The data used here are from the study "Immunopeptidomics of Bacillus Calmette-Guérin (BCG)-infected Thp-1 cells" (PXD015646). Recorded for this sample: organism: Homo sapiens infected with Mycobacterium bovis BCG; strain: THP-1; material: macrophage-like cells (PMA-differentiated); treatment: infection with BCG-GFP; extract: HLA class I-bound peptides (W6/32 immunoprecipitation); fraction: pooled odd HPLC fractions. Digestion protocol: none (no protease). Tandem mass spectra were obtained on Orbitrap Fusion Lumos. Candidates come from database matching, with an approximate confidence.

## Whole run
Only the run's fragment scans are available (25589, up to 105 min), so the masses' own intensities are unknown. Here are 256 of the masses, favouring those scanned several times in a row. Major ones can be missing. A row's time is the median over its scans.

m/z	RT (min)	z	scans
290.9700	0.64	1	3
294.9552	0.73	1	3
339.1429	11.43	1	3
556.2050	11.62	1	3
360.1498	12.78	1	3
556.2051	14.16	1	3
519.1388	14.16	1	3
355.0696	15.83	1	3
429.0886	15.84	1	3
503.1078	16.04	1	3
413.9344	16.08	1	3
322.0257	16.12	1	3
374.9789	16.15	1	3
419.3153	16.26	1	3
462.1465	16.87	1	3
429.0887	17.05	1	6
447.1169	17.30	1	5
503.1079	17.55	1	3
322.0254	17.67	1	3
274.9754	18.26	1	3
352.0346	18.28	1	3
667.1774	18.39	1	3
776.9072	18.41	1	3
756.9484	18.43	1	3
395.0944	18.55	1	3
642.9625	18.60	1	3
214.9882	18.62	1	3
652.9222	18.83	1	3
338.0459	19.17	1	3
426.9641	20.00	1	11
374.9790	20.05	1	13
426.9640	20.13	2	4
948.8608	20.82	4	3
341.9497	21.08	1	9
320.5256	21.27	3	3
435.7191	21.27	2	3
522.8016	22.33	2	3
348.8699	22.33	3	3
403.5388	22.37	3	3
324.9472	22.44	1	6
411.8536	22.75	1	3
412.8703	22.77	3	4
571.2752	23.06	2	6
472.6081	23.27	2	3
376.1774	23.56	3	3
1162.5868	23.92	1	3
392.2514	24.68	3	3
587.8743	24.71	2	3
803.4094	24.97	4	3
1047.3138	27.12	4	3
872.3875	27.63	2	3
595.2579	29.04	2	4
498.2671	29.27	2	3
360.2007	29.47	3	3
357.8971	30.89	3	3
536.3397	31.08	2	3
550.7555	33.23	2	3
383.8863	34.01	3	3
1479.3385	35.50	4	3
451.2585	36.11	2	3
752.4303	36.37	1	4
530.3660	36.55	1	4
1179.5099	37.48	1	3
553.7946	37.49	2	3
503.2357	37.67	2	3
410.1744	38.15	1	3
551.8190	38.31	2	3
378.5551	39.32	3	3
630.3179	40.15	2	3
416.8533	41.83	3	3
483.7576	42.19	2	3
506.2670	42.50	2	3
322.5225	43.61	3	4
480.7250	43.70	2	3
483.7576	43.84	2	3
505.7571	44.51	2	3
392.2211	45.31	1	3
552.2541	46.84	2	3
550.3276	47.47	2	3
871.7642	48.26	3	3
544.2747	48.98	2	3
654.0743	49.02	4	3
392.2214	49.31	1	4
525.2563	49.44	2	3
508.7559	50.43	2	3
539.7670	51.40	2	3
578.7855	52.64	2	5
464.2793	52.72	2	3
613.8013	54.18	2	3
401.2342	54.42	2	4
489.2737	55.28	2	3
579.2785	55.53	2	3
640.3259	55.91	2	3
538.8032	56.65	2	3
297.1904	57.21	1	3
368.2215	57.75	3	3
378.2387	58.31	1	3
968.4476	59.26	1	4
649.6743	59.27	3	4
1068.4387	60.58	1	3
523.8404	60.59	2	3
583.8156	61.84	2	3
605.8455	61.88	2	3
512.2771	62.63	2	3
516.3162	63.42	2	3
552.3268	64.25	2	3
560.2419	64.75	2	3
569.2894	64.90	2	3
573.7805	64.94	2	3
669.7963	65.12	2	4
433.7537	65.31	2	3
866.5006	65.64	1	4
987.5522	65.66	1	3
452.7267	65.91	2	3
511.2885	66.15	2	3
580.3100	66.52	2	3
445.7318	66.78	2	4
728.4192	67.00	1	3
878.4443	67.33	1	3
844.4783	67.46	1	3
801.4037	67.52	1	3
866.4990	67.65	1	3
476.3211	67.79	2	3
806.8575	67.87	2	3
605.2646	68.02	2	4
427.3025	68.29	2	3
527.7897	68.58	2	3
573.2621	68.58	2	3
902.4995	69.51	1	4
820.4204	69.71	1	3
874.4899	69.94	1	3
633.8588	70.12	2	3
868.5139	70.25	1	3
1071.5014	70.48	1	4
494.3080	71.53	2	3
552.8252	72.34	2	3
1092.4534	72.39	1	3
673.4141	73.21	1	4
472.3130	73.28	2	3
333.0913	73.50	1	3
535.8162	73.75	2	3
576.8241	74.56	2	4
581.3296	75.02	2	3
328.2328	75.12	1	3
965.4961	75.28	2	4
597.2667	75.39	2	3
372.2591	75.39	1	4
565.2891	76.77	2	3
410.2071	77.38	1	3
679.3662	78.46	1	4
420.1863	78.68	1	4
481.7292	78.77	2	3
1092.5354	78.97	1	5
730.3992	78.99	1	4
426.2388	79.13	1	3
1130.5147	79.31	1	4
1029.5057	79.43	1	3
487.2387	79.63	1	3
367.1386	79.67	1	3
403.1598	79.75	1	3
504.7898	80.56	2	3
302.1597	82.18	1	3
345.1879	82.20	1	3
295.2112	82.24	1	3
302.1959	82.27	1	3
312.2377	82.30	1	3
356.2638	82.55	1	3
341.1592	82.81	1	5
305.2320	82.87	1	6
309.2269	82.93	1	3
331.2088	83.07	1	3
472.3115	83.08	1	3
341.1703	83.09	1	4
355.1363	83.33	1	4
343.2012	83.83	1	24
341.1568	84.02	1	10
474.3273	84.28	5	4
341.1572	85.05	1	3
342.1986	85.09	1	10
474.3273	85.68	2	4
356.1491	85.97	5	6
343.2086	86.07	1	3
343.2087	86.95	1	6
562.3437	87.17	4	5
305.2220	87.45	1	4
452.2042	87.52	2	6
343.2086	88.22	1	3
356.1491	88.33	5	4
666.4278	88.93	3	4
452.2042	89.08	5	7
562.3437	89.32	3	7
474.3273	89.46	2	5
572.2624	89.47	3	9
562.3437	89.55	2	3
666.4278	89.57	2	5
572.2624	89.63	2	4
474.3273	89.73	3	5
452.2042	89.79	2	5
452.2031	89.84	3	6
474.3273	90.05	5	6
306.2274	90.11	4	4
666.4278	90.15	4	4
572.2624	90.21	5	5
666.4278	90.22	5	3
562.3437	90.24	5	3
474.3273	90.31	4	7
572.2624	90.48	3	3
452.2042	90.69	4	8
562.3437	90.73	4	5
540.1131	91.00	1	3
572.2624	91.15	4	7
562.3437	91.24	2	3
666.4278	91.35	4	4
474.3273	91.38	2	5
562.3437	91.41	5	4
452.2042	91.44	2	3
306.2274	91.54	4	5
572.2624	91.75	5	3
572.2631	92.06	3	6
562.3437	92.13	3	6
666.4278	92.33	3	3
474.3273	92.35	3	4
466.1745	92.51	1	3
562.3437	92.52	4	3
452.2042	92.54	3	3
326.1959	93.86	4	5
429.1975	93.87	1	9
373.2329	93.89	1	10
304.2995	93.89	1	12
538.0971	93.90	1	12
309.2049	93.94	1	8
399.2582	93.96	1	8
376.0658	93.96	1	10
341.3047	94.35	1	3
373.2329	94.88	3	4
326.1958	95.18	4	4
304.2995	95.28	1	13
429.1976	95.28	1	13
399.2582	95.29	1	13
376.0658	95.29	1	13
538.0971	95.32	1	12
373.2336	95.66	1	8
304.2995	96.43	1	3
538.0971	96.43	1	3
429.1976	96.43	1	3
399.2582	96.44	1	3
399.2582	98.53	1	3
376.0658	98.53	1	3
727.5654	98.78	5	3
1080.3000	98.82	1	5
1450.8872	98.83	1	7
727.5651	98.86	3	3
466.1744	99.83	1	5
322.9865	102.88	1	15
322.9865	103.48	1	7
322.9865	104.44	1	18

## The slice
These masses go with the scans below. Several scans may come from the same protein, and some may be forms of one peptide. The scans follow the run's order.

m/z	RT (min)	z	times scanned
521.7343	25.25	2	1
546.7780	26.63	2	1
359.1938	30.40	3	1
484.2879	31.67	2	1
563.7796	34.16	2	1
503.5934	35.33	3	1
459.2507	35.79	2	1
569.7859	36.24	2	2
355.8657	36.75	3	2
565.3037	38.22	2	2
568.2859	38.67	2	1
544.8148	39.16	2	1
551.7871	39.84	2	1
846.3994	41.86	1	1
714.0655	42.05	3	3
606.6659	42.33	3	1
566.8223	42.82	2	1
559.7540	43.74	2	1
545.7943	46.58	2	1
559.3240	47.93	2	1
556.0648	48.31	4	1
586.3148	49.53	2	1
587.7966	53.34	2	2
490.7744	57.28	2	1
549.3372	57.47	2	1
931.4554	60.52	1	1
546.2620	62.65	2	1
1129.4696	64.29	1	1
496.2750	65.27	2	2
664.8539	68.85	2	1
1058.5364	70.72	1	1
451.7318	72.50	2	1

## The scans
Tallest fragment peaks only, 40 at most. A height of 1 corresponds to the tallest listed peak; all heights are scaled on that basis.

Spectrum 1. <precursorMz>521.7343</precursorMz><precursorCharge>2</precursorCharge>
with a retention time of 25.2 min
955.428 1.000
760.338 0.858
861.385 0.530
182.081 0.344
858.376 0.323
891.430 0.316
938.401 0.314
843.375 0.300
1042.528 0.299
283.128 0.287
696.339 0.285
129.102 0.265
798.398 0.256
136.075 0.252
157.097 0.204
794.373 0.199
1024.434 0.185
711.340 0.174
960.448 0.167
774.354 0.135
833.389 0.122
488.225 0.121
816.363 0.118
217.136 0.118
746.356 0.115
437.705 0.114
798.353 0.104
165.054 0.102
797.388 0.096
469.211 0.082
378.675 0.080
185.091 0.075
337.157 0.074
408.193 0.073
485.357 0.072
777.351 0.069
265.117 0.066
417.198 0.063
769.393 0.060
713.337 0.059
Best match: SPM[Oxidation]RTGNTY
Probability correct: 99%
Ions assigned: 182.081 is y1, 283.128 is y2, 711.340 is y6, 858.376 is y7, 955.428 is y8, 185.091 is b2, 488.225 is b4, 760.338 is b7, 861.385 is b8, 265.117 is y2-H2O, 794.373 is y7-CH4SO, 891.430 is y8-CH4SO, 938.401 is y8-NH3, 469.211 is y8-H2O(2+), 696.339 is b7-CH4SO, 797.388 is b8-CH4SO, 843.375 is b8-H2O, 157.097 is a2, 833.389 is a8, 136.075 is imm. Y

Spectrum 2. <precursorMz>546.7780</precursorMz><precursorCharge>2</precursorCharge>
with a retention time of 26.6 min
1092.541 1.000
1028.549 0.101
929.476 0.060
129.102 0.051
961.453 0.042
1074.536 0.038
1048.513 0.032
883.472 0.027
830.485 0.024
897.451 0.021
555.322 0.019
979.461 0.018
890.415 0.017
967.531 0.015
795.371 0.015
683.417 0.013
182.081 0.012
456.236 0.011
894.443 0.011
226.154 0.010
Best match: M[Oxidation]DFKHKSAL
Probability correct: 90%
Ions assigned: 555.322 is y5, 683.417 is y6, 830.485 is y7, 890.415 is b7, 961.453 is b8, 897.451 is b8-CH4SO, 1092.541 is p

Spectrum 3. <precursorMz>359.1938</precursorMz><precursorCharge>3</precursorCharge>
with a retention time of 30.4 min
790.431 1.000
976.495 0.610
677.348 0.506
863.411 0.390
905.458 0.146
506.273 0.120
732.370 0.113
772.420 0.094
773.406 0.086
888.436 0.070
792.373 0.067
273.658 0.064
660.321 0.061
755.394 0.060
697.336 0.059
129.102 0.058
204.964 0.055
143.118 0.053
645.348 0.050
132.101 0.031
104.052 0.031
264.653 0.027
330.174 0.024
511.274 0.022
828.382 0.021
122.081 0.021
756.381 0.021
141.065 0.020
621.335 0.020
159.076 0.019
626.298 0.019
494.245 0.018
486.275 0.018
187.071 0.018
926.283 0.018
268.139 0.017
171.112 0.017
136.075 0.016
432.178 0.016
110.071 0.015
Best match: VADQRSRML
Probability correct: 99%
Ions assigned: 132.101 is y1, 506.273 is y4, 790.431 is y6, 905.458 is y7, 976.495 is y8, 171.112 is b2, 645.348 is y5-NH3, 772.420 is y6-H2O, 773.406 is y6-NH3, 888.436 is y7-NH3, 143.118 is a2, 159.076 is AD-CO internal, 187.071 is AD internal, 104.052 is imm. M

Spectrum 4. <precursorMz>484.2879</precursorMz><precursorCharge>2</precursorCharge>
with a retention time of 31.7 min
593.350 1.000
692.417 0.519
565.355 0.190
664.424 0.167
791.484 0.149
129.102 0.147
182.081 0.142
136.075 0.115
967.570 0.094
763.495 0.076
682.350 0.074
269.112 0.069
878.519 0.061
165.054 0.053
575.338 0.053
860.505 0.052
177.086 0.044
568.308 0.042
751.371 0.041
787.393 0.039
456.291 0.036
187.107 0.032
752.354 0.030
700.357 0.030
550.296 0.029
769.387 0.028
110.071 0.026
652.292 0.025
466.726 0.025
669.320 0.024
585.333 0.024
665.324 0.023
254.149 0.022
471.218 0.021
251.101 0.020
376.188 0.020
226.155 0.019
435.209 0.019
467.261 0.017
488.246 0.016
Best match: RLVSHVVSA
Probability correct: 99%
Ions assigned: 177.086 is y2, 456.291 is b4, 593.350 is b5, 692.417 is b6, 791.484 is b7, 878.519 is b8, 575.338 is b5-H2O, 860.505 is b8-H2O, 565.355 is a5, 664.424 is a6, 763.495 is a7, 967.570 is p, 187.107 is VS internal, 110.071 is imm. H

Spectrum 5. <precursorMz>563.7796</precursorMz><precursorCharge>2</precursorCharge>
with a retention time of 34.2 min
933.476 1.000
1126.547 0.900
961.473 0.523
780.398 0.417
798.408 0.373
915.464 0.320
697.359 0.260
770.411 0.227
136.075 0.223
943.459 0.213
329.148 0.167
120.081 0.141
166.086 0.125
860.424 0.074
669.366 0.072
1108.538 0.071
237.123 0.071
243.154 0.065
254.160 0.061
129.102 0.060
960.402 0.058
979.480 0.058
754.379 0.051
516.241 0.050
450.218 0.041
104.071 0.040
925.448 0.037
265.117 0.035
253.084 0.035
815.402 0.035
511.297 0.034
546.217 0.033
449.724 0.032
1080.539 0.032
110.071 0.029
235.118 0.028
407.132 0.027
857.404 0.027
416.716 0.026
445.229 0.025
Best match: RPKEGETYF
Probability correct: 99%
Ions assigned: 166.086 is y1, 329.148 is y2, 254.160 is b2, 511.297 is b4, 697.359 is b6, 798.408 is b7, 961.473 is b8, 780.398 is b7-H2O, 943.459 is b8-H2O, 669.366 is a6, 770.411 is a7, 933.476 is a8, 1126.547 is p, 237.123 is TY-CO internal, 265.117 is TY internal, 120.081 is imm. F, 136.075 is imm. Y

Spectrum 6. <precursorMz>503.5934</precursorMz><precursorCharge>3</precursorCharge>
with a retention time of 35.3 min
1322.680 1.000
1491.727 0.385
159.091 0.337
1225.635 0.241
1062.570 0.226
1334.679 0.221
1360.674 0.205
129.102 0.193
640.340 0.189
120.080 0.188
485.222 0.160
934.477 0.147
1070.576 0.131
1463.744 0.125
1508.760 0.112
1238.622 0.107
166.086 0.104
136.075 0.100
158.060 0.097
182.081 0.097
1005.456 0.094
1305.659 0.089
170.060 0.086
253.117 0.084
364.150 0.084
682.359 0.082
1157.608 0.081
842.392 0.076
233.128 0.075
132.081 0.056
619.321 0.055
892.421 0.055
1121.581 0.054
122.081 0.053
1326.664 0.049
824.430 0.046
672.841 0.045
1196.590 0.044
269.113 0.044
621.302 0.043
Best match: WPYKGRPENKSF
Probability correct: 99%
Ions assigned: 166.086 is y1, 253.117 is y2, 934.477 is y8, 1062.570 is y9, 1225.635 is y10, 1322.680 is y11, 1305.659 is y11-NH3, 1238.622 is b10-H2O, 1326.664 is b11-NH3, 1508.760 is p, 120.080 is imm. F, 136.075 is imm. Y, 159.091 is imm. W

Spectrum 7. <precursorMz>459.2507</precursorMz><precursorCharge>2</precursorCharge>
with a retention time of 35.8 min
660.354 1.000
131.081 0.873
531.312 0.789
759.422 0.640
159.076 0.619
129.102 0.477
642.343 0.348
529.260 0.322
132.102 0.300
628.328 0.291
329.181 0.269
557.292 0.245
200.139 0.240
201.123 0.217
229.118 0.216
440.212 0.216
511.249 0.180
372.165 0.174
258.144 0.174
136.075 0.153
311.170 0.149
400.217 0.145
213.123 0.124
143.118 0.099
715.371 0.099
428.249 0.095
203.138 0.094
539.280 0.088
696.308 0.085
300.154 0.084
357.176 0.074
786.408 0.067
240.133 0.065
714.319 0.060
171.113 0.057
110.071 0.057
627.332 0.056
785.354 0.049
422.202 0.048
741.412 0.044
Best match: SAVEAKEAL
Probability correct: 99%
Ions assigned: 132.102 is y1, 203.138 is y2, 531.312 is y5, 660.354 is y6, 759.422 is y7, 159.076 is b2, 258.144 is b3, 642.343 is y6-H2O, 741.412 is y7-H2O, 240.133 is b3-H2O, 440.212 is b5-H2O, 131.081 is a2, 143.118 is AV-CO internal, 171.113 is AV internal, 200.139 is AK internal, 201.123 is VE-CO internal, 229.118 is VE internal, 300.154 is AVE internal, 311.170 is EAK-H2O internal, 329.181 is EAK internal, 400.217 is AKEA internal, 428.249 is VEAK internal

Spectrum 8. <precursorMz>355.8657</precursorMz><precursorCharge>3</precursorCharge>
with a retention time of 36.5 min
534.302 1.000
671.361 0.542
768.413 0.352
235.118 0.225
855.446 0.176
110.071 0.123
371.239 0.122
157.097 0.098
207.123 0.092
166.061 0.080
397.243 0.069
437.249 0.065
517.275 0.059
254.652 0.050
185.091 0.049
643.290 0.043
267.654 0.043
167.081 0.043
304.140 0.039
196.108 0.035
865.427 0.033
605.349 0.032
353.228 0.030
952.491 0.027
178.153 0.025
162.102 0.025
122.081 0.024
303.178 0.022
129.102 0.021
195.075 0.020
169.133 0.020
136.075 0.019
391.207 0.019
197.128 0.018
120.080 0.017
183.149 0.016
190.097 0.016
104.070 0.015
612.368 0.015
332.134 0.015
Best match: LPSPHPVRY
Probability correct: 99%
Ions assigned: 437.249 is y3, 534.302 is y4, 267.654 is y4(2+), 671.361 is y5, 768.413 is y6, 855.446 is y7, 952.491 is y8, 517.275 is y4-NH3, 183.149 is a2, 157.097 is PS-CO internal, 167.081 is PS-H2O internal, 169.133 is PV-CO internal, 185.091 is PS internal, 197.128 is PV internal, 207.123 is PH-CO internal, 235.118 is PH internal, 353.228 is PVR internal, 110.071 is imm. H, 136.075 is imm. Y

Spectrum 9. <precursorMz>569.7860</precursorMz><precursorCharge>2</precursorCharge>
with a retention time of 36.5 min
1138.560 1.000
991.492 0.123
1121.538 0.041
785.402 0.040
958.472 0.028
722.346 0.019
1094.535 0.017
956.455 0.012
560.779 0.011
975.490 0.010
Best match: YPRPRDTSF
Probability correct: 90%
Ions assigned: 722.346 is y6, 975.490 is y8, 785.402 is b6, 958.472 is y8-NH3, 956.455 is b8-NH3, 560.779 is p-H2O(2+), 1138.560 is p

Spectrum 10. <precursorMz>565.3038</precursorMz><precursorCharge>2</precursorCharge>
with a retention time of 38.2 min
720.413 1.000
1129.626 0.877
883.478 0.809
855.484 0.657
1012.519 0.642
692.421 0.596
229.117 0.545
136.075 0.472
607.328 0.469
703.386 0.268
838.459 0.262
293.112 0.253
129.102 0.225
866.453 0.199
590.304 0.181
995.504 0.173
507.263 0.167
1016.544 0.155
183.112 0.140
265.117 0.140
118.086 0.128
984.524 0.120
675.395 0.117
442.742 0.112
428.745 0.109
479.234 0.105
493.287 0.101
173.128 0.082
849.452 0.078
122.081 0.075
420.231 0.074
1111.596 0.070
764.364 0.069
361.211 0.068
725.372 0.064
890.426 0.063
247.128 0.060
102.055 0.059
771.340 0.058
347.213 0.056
Best match: KLNHNLYEV
Probability correct: 99%
Ions assigned: 118.086 is y1, 247.128 is y2, 493.287 is b4, 607.328 is b5, 720.413 is b6, 883.478 is b7, 1012.519 is b8, 229.117 is y2-H2O, 590.304 is b5-NH3, 703.386 is b6-NH3, 866.453 is b7-NH3, 692.421 is a6, 855.484 is a7, 984.524 is a8, 265.117 is YE-CO internal, 293.112 is YE internal, 479.234 is LNHN internal, 102.055 is imm. E, 136.075 is imm. Y

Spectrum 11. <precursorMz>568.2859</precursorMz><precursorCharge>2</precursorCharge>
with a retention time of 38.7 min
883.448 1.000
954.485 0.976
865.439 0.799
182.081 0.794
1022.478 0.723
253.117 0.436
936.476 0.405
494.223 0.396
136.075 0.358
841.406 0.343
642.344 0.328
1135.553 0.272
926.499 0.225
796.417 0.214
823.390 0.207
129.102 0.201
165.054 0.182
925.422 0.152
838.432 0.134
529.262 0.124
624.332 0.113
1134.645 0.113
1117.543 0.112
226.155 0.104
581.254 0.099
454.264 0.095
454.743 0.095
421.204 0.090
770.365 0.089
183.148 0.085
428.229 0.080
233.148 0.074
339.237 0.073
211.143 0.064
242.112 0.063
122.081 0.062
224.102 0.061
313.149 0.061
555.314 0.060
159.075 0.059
Best match: LPKDTSPGSAY
Probability correct: 99%
Ions assigned: 182.081 is y1, 253.117 is y2, 494.223 is y5, 581.254 is y6, 925.422 is y9, 1022.478 is y10, 211.143 is b2, 339.237 is b3, 454.264 is b4, 555.314 is b5, 642.344 is b6, 796.417 is b8, 883.448 is b9, 954.485 is b10, 624.332 is b6-H2O, 865.439 is b9-H2O, 936.476 is b10-H2O, 183.148 is a2, 1135.553 is p, 159.075 is SA internal, 224.102 is SPG-H2O internal, 226.155 is PK internal, 242.112 is SPG internal, 313.149 is PGSA internal, 529.262 is PKDTS internal, 136.075 is imm. Y

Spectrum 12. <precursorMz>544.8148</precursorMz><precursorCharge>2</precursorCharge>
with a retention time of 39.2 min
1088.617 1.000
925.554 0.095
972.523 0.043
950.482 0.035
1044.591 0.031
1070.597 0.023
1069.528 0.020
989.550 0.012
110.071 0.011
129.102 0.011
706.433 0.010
Best match: VPRIRTPSY
Probability correct: 60%
Ions assigned: 989.550 is y8, 972.523 is y8-NH3, 706.433 is b6-NH3, 1088.617 is p

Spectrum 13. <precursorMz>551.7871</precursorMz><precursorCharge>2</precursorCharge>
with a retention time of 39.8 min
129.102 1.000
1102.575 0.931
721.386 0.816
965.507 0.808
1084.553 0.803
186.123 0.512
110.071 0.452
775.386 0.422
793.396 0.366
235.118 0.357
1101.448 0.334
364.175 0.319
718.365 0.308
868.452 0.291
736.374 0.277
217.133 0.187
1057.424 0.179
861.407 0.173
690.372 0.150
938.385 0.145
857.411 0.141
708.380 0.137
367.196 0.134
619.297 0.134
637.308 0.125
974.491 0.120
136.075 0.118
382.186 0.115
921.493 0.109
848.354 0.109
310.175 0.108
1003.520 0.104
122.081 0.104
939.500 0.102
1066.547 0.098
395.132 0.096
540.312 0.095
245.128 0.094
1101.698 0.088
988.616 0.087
Best match: HPFPASVGKY
Probability correct: 99%
Ions assigned: 310.175 is y2, 367.196 is y3, 721.386 is y7, 868.452 is y8, 965.507 is y9, 235.118 is b2, 382.186 is b3, 637.308 is b6, 736.374 is b7, 793.396 is b8, 921.493 is b9, 364.175 is b3-H2O, 619.297 is b6-H2O, 718.365 is b7-H2O, 775.386 is b8-H2O, 708.380 is a7, 186.123 is GK internal, 217.133 is PF-CO internal, 245.128 is PF internal, 540.312 is PASVGK internal, 110.071 is imm. H, 136.075 is imm. Y

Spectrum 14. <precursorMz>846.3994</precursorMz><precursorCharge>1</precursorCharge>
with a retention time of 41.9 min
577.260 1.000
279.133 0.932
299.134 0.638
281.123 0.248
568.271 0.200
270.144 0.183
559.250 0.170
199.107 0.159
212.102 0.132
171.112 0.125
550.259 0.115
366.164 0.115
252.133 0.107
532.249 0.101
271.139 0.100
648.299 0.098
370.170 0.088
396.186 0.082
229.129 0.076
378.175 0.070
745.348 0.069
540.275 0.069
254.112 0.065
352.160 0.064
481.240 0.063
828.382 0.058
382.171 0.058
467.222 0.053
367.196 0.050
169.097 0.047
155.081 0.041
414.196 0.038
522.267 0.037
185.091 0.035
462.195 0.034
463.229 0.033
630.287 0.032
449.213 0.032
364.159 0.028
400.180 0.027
Best match: TPAPGGSPY
Probability correct: 99%
Ions assigned: 279.133 is y2, 366.164 is y3, 577.260 is y6, 648.299 is y7, 745.348 is y8, 199.107 is b2, 270.144 is b3, 367.196 is b4, 481.240 is b6, 568.271 is b7, 462.195 is y5-H2O, 559.250 is y6-H2O, 630.287 is y7-H2O, 463.229 is b6-H2O, 550.259 is b7-H2O, 171.112 is a2, 540.275 is a7, 828.382 is p-H2O, 155.081 is PG internal, 169.097 is PA internal, 185.091 is SP internal, 212.102 is PGG internal, 299.134 is PGGS internal, 396.186 is PGGSP internal, 467.222 is PAPGGS internal

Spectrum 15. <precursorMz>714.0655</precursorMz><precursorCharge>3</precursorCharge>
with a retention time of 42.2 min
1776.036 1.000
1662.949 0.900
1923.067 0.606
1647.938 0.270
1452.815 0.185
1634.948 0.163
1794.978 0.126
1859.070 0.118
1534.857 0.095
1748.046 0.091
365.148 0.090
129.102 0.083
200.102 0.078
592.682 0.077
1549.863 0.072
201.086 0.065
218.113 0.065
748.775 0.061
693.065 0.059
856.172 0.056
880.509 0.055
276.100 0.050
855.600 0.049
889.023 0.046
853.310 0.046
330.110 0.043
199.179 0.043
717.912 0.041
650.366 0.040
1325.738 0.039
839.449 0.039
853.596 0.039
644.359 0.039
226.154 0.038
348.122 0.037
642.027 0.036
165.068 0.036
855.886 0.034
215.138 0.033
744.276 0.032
Best match: KPPKPVSKMRMATPLLM[Oxidation]QA
Probability correct: 90%
Ions assigned: 218.113 is y2, 365.148 is y3, 226.154 is b2, 1452.815 is b13, 1549.863 is b14, 1662.949 is b15, 1776.036 is b16, 1923.067 is b17, 200.102 is y2-H2O, 201.086 is y2-NH3, 348.122 is y3-NH3, 717.912 is b13-H2O(2+), 1859.070 is b17-CH4SO, 1634.948 is a15, 1748.046 is a16, 276.100 is M[Oxidation]Q internal

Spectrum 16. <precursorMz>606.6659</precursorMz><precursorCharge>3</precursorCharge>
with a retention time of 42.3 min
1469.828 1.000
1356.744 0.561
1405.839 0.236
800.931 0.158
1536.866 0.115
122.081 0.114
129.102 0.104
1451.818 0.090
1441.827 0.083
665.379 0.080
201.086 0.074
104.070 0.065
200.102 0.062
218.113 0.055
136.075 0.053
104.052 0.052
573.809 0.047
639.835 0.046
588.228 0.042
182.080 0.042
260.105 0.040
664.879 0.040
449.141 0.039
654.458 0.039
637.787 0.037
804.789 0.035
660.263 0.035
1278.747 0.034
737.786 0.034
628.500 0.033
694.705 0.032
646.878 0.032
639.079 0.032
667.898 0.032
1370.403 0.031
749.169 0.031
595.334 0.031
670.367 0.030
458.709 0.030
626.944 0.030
Best match: KPVSKMRM[Oxidation]ATPLLMQA
Probability correct: 45%
Close rivals: KPVSKM[Oxidation]RMATPLLMQA - 40%
The doubt is over which residue is modified.
Ions assigned (top candidate): 218.113 is y2, 573.809 is b10(2+), 1356.744 is b12, 1469.828 is b13, 800.931 is b14(2+), 200.102 is y2-H2O, 201.086 is y2-NH3, 670.367 is b12-NH3(2+), 1451.818 is b13-H2O, 1536.866 is b14-CH4SO, 1441.827 is a13, 260.105 is MQ internal, 104.052 is imm. M

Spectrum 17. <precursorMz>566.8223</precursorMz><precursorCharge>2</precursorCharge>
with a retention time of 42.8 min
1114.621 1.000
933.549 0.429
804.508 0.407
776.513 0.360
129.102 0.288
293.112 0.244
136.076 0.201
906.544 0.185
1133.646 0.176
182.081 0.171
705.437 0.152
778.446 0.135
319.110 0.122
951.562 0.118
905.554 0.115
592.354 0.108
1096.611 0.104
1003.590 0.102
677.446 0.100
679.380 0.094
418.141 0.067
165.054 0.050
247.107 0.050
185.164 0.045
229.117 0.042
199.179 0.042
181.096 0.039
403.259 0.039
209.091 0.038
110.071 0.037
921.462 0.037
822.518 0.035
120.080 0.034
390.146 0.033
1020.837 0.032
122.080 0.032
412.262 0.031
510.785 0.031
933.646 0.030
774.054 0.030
Best match: EPKVRIVEY
Probability correct: 99%
Ions assigned: 182.081 is y1, 679.380 is y5, 778.446 is y6, 906.544 is y7, 1003.590 is y8, 822.518 is b7, 951.562 is b8, 293.112 is y2-H2O, 209.091 is b2-H2O, 592.354 is b5-H2O, 705.437 is b6-H2O, 804.508 is b7-H2O, 933.549 is b8-H2O, 229.117 is VE internal, 136.076 is imm. Y

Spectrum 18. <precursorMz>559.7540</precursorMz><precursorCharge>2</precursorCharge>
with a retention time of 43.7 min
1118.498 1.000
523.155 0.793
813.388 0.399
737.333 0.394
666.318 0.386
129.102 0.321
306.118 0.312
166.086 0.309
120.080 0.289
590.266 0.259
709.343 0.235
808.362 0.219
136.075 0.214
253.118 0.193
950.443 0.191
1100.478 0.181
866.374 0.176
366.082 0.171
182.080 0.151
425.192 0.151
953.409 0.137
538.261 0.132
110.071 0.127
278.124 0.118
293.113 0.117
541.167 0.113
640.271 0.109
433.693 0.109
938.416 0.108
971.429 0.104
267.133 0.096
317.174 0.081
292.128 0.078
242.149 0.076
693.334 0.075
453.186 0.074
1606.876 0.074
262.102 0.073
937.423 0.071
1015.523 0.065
Best match: [Gln->pyro-Glu]-QGHFQERSF
Probability correct: 99%
Ions assigned: 166.086 is y1, 253.118 is y2, 538.261 is y4, 666.318 is y5, 813.388 is y6, 950.443 is y7, 306.118 is b3, 453.186 is b4, 433.693 is b7(2+), 953.409 is b8, 278.124 is a3, 425.192 is a4, 1118.498 is p, 110.071 is imm. H, 120.080 is imm. F

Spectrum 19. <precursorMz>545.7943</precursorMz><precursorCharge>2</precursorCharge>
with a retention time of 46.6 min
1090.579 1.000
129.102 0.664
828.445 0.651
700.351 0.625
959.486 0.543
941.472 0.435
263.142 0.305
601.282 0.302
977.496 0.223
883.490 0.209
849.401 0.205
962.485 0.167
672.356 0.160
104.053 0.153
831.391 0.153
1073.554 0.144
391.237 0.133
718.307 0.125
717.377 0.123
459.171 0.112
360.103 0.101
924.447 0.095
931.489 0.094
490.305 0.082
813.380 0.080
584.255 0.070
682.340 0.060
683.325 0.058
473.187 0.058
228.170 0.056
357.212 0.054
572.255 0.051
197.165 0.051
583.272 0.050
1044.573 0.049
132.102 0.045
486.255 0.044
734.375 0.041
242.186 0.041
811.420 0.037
Best match: KLDEDVKMI
Probability correct: 99%
Ions assigned: 132.102 is y1, 263.142 is y2, 391.237 is y3, 490.305 is y4, 734.375 is y6, 849.401 is y7, 962.485 is y8, 242.186 is b2, 357.212 is b3, 486.255 is b4, 601.282 is b5, 700.351 is b6, 828.445 is b7, 959.486 is b8, 831.391 is y7-H2O, 583.272 is b5-H2O, 584.255 is b5-NH3, 682.340 is b6-H2O, 683.325 is b6-NH3, 811.420 is b7-NH3, 941.472 is b8-H2O, 672.356 is a6, 931.489 is a8, 1090.579 is p, 228.170 is VK internal, 360.103 is DED internal, 459.171 is DEDV internal, 473.187 is LDED internal, 104.053 is imm. M

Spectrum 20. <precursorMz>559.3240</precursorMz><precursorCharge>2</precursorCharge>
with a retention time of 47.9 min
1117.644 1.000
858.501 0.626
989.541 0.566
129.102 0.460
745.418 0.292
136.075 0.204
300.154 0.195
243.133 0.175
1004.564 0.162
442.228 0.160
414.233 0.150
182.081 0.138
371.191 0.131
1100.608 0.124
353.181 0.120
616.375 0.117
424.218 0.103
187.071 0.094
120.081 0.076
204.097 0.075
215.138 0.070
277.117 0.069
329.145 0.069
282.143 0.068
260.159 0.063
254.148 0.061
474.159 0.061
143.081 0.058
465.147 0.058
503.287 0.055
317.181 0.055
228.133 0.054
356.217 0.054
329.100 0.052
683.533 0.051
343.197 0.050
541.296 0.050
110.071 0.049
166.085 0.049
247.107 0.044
Best match: KMLELTNRL
Probability correct: 99%
Ions assigned: 503.287 is y4, 616.375 is y5, 745.418 is y6, 858.501 is y7, 989.541 is y8, 356.217 is LEL internal

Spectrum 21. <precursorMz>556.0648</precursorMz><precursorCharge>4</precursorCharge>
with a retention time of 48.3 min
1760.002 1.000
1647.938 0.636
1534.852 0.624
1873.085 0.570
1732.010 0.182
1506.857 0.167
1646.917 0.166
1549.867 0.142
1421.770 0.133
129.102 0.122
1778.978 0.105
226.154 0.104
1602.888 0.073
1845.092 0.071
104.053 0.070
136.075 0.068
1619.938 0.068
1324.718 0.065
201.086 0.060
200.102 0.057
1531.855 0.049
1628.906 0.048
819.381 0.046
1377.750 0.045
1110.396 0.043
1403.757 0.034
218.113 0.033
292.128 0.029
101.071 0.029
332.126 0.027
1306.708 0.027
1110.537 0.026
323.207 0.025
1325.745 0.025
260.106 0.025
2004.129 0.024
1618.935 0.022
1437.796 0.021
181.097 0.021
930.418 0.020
Best match: PKPPKPVSKMRMATPLLMQA
Probability correct: 85%
Ions assigned: 218.113 is y2, 226.154 is b2, 323.207 is b3, 1549.867 is b14, 1646.917 is b15, 1760.002 is b16, 1873.085 is b17, 2004.129 is b18, 200.102 is y2-H2O, 201.086 is y2-NH3, 332.126 is y3-NH3, 1531.855 is b14-H2O, 1628.906 is b15-H2O, 1732.010 is a16, 1845.092 is a17, 260.106 is MQ internal, 101.071 is imm. Q, 104.053 is imm. M

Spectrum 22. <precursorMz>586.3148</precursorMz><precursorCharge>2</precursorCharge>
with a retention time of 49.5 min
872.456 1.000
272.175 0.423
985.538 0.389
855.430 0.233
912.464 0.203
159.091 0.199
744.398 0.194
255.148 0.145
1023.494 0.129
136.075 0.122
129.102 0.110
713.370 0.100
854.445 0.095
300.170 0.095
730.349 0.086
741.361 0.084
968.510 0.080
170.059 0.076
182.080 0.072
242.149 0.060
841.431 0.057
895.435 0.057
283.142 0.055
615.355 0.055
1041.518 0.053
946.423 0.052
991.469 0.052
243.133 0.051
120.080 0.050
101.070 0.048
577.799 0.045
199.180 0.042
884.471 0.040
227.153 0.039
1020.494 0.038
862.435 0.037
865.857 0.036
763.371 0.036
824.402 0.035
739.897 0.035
Best match: WLQERQAQL
Probability correct: 99%
Ions assigned: 615.355 is y5, 744.398 is y6, 872.456 is y7, 985.538 is y8, 300.170 is b2, 713.370 is b5, 841.431 is b6, 912.464 is b7, 242.149 is y2-H2O, 243.133 is y2-NH3, 854.445 is y7-H2O, 855.430 is y7-NH3, 968.510 is y8-NH3, 824.402 is b6-NH3, 895.435 is b7-NH3, 1023.494 is b8-NH3, 272.175 is a2, 884.471 is a7, 577.799 is p-NH3(2+), 101.070 is imm. Q, 159.091 is imm. W

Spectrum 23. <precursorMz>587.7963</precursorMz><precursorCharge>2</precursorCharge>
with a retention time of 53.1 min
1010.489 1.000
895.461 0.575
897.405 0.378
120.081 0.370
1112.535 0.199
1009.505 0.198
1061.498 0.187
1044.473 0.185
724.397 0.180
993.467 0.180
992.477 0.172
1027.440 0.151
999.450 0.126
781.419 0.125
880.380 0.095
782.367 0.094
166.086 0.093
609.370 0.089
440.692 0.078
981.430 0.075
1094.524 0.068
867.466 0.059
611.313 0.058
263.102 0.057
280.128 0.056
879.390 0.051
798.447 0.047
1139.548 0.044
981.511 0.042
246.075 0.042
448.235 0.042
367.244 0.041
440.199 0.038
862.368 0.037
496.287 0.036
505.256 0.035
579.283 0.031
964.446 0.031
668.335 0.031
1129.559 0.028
Best match: IPRIEDGNNF
Probability correct: 99%
Ions assigned: 166.086 is y1, 280.128 is y2, 964.446 is y8, 1061.498 is y9, 367.244 is b3, 609.370 is b5, 724.397 is b6, 781.419 is b7, 895.461 is b8, 448.235 is b8(2+), 1009.505 is b9, 505.256 is b9(2+), 263.102 is y2-NH3, 1044.473 is y9-NH3, 992.477 is b9-NH3, 867.466 is a8, 981.511 is a9, 579.283 is p-NH3(2+), 496.287 is PRIE internal, 611.313 is PRIED internal, 668.335 is PRIEDG internal, 120.081 is imm. F

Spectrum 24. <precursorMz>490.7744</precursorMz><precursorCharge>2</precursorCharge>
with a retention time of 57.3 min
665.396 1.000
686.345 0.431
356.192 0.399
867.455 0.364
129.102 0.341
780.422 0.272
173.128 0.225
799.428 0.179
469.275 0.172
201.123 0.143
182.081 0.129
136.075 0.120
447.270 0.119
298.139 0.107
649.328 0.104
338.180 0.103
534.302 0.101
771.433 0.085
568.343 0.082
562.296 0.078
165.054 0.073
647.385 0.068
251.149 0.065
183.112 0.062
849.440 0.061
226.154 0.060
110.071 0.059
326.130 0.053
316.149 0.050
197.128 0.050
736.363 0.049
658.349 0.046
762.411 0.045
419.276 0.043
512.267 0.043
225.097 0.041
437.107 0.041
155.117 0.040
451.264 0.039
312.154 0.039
Best match: LSDPVHLTV
Probability correct: 99%
Ions assigned: 469.275 is y4, 568.343 is y5, 665.396 is y6, 780.422 is y7, 867.455 is y8, 201.123 is b2, 316.149 is b3, 512.267 is b5, 649.328 is b6, 762.411 is b7, 451.264 is y4-H2O, 647.385 is y6-H2O, 849.440 is y8-H2O, 183.112 is b2-H2O, 298.139 is b3-H2O, 173.128 is a2, 197.128 is PV internal, 251.149 is HL internal, 312.154 is DPV internal, 447.270 is PVHL internal, 110.071 is imm. H

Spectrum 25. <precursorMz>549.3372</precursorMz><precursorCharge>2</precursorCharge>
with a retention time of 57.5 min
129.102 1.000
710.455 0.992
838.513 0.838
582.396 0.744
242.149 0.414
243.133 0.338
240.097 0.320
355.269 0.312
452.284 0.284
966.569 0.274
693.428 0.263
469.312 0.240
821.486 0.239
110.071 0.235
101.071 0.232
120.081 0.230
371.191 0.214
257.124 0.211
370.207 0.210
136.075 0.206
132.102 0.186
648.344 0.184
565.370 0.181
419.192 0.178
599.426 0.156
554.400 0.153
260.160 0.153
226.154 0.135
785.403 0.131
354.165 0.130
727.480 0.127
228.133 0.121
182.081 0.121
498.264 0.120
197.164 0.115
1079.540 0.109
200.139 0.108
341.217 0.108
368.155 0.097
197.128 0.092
Best match: KLLNIQQQL
Probability correct: 80%
Close rivals: KINLLQQQI - 15%
Different peptides fit this precursor.
Ions assigned (top candidate): 132.102 is y1, 260.160 is y2, 355.269 is b3, 469.312 is b4, 582.396 is b5, 710.455 is b6, 838.513 is b7, 966.569 is b8, 242.149 is y2-H2O, 243.133 is y2-NH3, 370.207 is y3-H2O, 371.191 is y3-NH3, 498.264 is y4-H2O, 452.284 is b4-NH3, 226.154 is b4-H2O(2+), 565.370 is b5-NH3, 693.428 is b6-NH3, 821.486 is b7-NH3, 554.400 is a5, 200.139 is LN-CO internal, 228.133 is LN internal, 257.124 is QQ internal, 341.217 is LLN internal, 101.071 is imm. Q

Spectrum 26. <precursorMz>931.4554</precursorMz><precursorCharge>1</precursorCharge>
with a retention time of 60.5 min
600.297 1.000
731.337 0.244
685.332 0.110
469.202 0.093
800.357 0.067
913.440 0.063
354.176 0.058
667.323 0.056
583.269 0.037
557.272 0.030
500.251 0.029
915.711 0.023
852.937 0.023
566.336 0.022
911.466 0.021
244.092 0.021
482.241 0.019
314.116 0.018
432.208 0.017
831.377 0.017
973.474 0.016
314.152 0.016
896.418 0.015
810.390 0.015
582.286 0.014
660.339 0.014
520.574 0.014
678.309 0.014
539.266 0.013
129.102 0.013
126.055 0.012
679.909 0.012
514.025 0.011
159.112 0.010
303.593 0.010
Best match: VTMPAGQDL
Probability correct: 99%
Ions assigned: 432.208 is y4, 600.297 is y6, 731.337 is y7, 500.251 is b5, 557.272 is b6, 685.332 is b7, 800.357 is b8, 582.286 is y6-H2O, 583.269 is y6-NH3, 482.241 is b5-H2O, 539.266 is b6-H2O, 667.323 is b7-H2O, 913.440 is p-H2O, 244.092 is QD internal, 354.176 is PAGQ internal, 469.202 is PAGQD internal

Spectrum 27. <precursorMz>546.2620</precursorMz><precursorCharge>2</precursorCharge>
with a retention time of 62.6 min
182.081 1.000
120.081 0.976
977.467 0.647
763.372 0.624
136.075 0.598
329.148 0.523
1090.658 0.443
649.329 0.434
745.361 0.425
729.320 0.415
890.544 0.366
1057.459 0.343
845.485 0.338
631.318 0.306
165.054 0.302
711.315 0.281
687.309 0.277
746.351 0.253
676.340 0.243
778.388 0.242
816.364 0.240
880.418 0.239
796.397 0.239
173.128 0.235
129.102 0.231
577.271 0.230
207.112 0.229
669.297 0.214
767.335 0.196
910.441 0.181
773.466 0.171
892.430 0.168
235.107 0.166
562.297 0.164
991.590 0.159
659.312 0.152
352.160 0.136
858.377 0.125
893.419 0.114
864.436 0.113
Best match: NPIDHVSFY
Probability correct: 99%
Ions assigned: 182.081 is y1, 329.148 is y2, 767.335 is y6, 880.418 is y7, 977.467 is y8, 577.271 is b5, 676.340 is b6, 763.372 is b7, 910.441 is b8, 659.312 is b6-NH3, 745.361 is b7-H2O, 746.351 is b7-NH3, 892.430 is b8-H2O, 893.419 is b8-NH3, 207.112 is SF-CO internal, 235.107 is SF internal, 352.160 is DHV internal, 562.297 is PIDHV internal, 649.329 is PIDHVS internal, 120.081 is imm. F, 136.075 is imm. Y

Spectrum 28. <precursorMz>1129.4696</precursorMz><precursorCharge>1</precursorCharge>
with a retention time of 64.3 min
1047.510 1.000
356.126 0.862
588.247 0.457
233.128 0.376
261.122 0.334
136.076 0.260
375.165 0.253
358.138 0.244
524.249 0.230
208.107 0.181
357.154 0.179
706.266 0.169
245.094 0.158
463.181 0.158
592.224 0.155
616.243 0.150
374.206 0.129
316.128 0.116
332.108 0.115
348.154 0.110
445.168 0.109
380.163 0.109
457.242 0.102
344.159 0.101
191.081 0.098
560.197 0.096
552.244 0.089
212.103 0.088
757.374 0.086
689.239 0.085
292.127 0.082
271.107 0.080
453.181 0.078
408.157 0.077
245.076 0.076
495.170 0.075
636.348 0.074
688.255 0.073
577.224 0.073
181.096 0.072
Best match: NPYSDEIEY
Probability correct: 99%
Ions assigned: 212.103 is b2, 375.165 is b3, 577.224 is b5, 706.266 is b6, 445.168 is b4-NH3, 560.197 is b5-NH3, 688.255 is b6-H2O, 689.239 is b6-NH3, 136.076 is imm. Y

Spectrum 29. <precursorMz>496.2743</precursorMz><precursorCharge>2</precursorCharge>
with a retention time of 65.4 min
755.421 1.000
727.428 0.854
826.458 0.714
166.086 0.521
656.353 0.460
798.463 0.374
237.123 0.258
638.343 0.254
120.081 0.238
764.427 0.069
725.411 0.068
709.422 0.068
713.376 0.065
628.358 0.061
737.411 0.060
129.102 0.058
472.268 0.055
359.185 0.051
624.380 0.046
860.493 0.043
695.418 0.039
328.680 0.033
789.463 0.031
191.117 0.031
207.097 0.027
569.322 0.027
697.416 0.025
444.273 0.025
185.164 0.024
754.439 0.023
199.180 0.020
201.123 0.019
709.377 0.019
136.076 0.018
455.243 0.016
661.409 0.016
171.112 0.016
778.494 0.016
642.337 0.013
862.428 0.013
Best match: MARLPSVAF
Probability correct: 99%
Ions assigned: 166.086 is y1, 237.123 is y2, 789.463 is y7, 860.493 is y8, 359.185 is b3, 472.268 is b4, 569.322 is b5, 656.353 is b6, 328.680 is b6(2+), 755.421 is b7, 826.458 is b8, 455.243 is b4-NH3, 638.343 is b6-H2O, 737.411 is b7-H2O, 444.273 is a4, 628.358 is a6, 727.428 is a7, 798.463 is a8, 171.112 is VA internal, 120.081 is imm. F

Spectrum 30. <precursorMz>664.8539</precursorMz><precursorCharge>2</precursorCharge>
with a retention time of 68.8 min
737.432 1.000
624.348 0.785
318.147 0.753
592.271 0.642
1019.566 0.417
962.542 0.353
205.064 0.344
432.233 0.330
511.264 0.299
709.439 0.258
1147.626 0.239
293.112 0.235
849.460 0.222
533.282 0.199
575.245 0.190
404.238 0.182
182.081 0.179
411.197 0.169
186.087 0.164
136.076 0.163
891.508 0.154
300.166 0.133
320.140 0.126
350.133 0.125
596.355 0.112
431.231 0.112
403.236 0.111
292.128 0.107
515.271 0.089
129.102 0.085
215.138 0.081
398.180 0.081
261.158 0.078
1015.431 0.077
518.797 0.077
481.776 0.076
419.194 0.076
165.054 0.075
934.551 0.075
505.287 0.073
Best match: LPYHLLPGAGQY
Probability correct: 99%
Ions assigned: 182.081 is y1, 592.271 is y6, 511.264 is b4, 624.348 is b5, 737.432 is b6, 891.508 is b8, 962.542 is b9, 481.776 is b9(2+), 1019.566 is b10, 1147.626 is b11, 292.128 is y2-H2O, 293.112 is y2-NH3, 350.133 is y3-NH3, 575.245 is y6-NH3, 596.355 is a5, 709.439 is a6, 934.551 is a9, 186.087 is GQ internal, 398.180 is PYH internal, 411.197 is PGAGQ internal, 136.076 is imm. Y

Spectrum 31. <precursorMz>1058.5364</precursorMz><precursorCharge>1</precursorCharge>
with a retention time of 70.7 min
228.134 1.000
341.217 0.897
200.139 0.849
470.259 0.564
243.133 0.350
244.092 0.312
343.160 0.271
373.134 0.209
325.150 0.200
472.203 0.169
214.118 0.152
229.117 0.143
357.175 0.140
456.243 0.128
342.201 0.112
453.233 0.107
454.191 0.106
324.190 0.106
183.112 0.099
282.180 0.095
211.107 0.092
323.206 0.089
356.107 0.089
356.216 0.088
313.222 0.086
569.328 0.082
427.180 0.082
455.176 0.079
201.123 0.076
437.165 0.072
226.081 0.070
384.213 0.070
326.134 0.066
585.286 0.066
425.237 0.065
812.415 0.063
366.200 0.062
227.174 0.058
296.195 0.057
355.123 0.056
Best match: NLIEVNEEV
Probability correct: 99%
Ions assigned: 228.134 is b2, 341.217 is b3, 470.259 is b4, 569.328 is b5, 812.415 is b7, 229.117 is y2-H2O, 472.203 is y4-H2O, 453.233 is b4-NH3, 200.139 is a2, 313.222 is a3, 214.118 is VN internal, 226.081 is NE-H2O internal, 227.174 is LI internal, 243.133 is IE internal, 244.092 is NE internal, 324.190 is IEV-H2O internal, 325.150 is EVN-H2O internal, 342.201 is IEV internal, 343.160 is EVN internal, 355.123 is NEE-H2O internal, 356.216 is LIE internal, 373.134 is NEE internal, 456.243 is IEVN internal

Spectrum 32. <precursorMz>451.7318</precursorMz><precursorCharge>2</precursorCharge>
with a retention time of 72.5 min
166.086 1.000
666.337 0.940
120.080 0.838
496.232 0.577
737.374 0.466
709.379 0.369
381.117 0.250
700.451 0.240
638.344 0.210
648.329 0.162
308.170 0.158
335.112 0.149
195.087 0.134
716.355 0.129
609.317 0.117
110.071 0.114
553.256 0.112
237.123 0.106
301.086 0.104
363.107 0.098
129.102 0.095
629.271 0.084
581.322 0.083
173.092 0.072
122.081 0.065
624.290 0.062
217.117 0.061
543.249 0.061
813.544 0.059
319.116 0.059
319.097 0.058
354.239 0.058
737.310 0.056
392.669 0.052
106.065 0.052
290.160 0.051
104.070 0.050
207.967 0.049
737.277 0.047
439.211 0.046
Best match: HGIMGLGAF
Probability correct: 95%
Ions assigned: 166.086 is y1, 237.123 is y2, 195.087 is b2, 308.170 is b3, 439.211 is b4, 496.232 is b5, 609.317 is b6, 666.337 is b7, 737.374 is b8, 290.160 is b3-H2O, 648.329 is b7-H2O, 581.322 is a6, 638.344 is a7, 709.379 is a8, 110.071 is imm. H, 120.080 is imm. F

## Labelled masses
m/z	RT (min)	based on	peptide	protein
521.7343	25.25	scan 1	SPM[Oxidation]RTGNTY	KMT2A
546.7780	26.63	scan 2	M[Oxidation]DFKHKSAL	ZBTB6
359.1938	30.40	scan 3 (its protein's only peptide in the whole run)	VADQRSRML	SPNS1 (rests on one peptide)
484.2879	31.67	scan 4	RLVSHVVSA	ADAMTS2
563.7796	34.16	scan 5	RPKEGETYF	UGGT1
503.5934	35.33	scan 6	WPYKGRPENKSF	SAMHD1
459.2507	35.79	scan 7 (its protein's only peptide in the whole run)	SAVEAKEAL	CCDC170 (rests on one peptide)
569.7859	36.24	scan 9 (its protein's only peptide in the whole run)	YPRPRDTSF	UQCC2 (rests on one peptide)
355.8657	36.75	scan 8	LPSPHPVRY	CENPE
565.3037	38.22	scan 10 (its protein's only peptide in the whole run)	KLNHNLYEV	BIN2 (rests on one peptide)
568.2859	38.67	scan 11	LPKDTSPGSAY	PSMD1
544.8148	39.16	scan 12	VPRIRTPSY (uncertain)	KMT2A, if the peptide is right
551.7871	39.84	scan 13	HPFPASVGKY	NOTCH2
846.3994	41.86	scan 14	TPAPGGSPY	PBRM1
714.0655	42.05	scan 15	KPPKPVSKMRMATPLLM[Oxidation]QA	CD74
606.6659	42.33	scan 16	KPVSKMRM[Oxidation]ATPLLMQA (site uncertain)	CD74
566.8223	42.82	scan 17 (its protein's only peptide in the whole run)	EPKVRIVEY	BRD1 (rests on one peptide)
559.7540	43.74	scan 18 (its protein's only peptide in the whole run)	[Gln->pyro-Glu]-QGHFQERSF	DENND2D (rests on one peptide)
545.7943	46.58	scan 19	KLDEDVKMI	NFYC
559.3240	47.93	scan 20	KMLELTNRL	CENPE
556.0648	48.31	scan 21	PKPPKPVSKMRMATPLLMQA	CD74
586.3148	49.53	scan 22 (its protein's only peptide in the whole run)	WLQERQAQL	PLEKHG2 (rests on one peptide)
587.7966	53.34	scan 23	IPRIEDGNNF	PSME3 (or a close relative)
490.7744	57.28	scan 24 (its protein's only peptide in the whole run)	LSDPVHLTV	FCGR2A (or a close relative) (rests on one peptide)
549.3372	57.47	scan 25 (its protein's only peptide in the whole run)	KLLNIQQQL (uncertain)	SPECC1, if the peptide is right (rests on one peptide)
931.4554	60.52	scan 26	VTMPAGQDL	NFYC
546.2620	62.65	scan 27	NPIDHVSFY	SAMHD1
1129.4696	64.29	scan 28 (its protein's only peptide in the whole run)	NPYSDEIEY	ARNT2 (or a close relative) (rests on one peptide)
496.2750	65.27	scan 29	MARLPSVAF	NOTCH2
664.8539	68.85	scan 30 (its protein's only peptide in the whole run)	LPYHLLPGAGQY	ZBTB3 (rests on one peptide)
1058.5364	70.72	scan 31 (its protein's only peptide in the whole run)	NLIEVNEEV	CCZ1 (rests on one peptide)
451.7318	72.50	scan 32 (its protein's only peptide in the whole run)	HGIMGLGAF	DGAT2 (rests on one peptide)

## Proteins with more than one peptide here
- Scans 6 and 27: 2 peptides of Deoxynucleoside triphosphate triphosphohydrolase SAMHD1 (SAMHD1, Q9Y3Z3, Homo sapiens). These scans cover residues 285-296 and 513-521 of its 626 residues.
- Scans 8 and 20: 2 peptides of Centromere-associated protein E (CENPE, Q02224, Homo sapiens). These scans cover residues 1570-1578 and 2652-2660 of its 2701 residues.
- Scans 13 and 29: 2 peptides of Neurogenic locus notch homolog protein 2 (NOTCH2, Q04721, Homo sapiens). These scans cover residues 2345-2353 and 2374-2383 of its 2471 residues.
- Scans 15, 16 and 21: 3 peptides of HLA class II histocompatibility antigen gamma chain (CD74, P04233, Homo sapiens). These scans cover residues 98-117 of its 296 residues.
- Scans 19 and 26: 2 peptides of Nuclear transcription factor Y subunit gamma (NFYC, Q13952, Homo sapiens). These scans cover residues 53-61 and 427-435 of its 458 residues.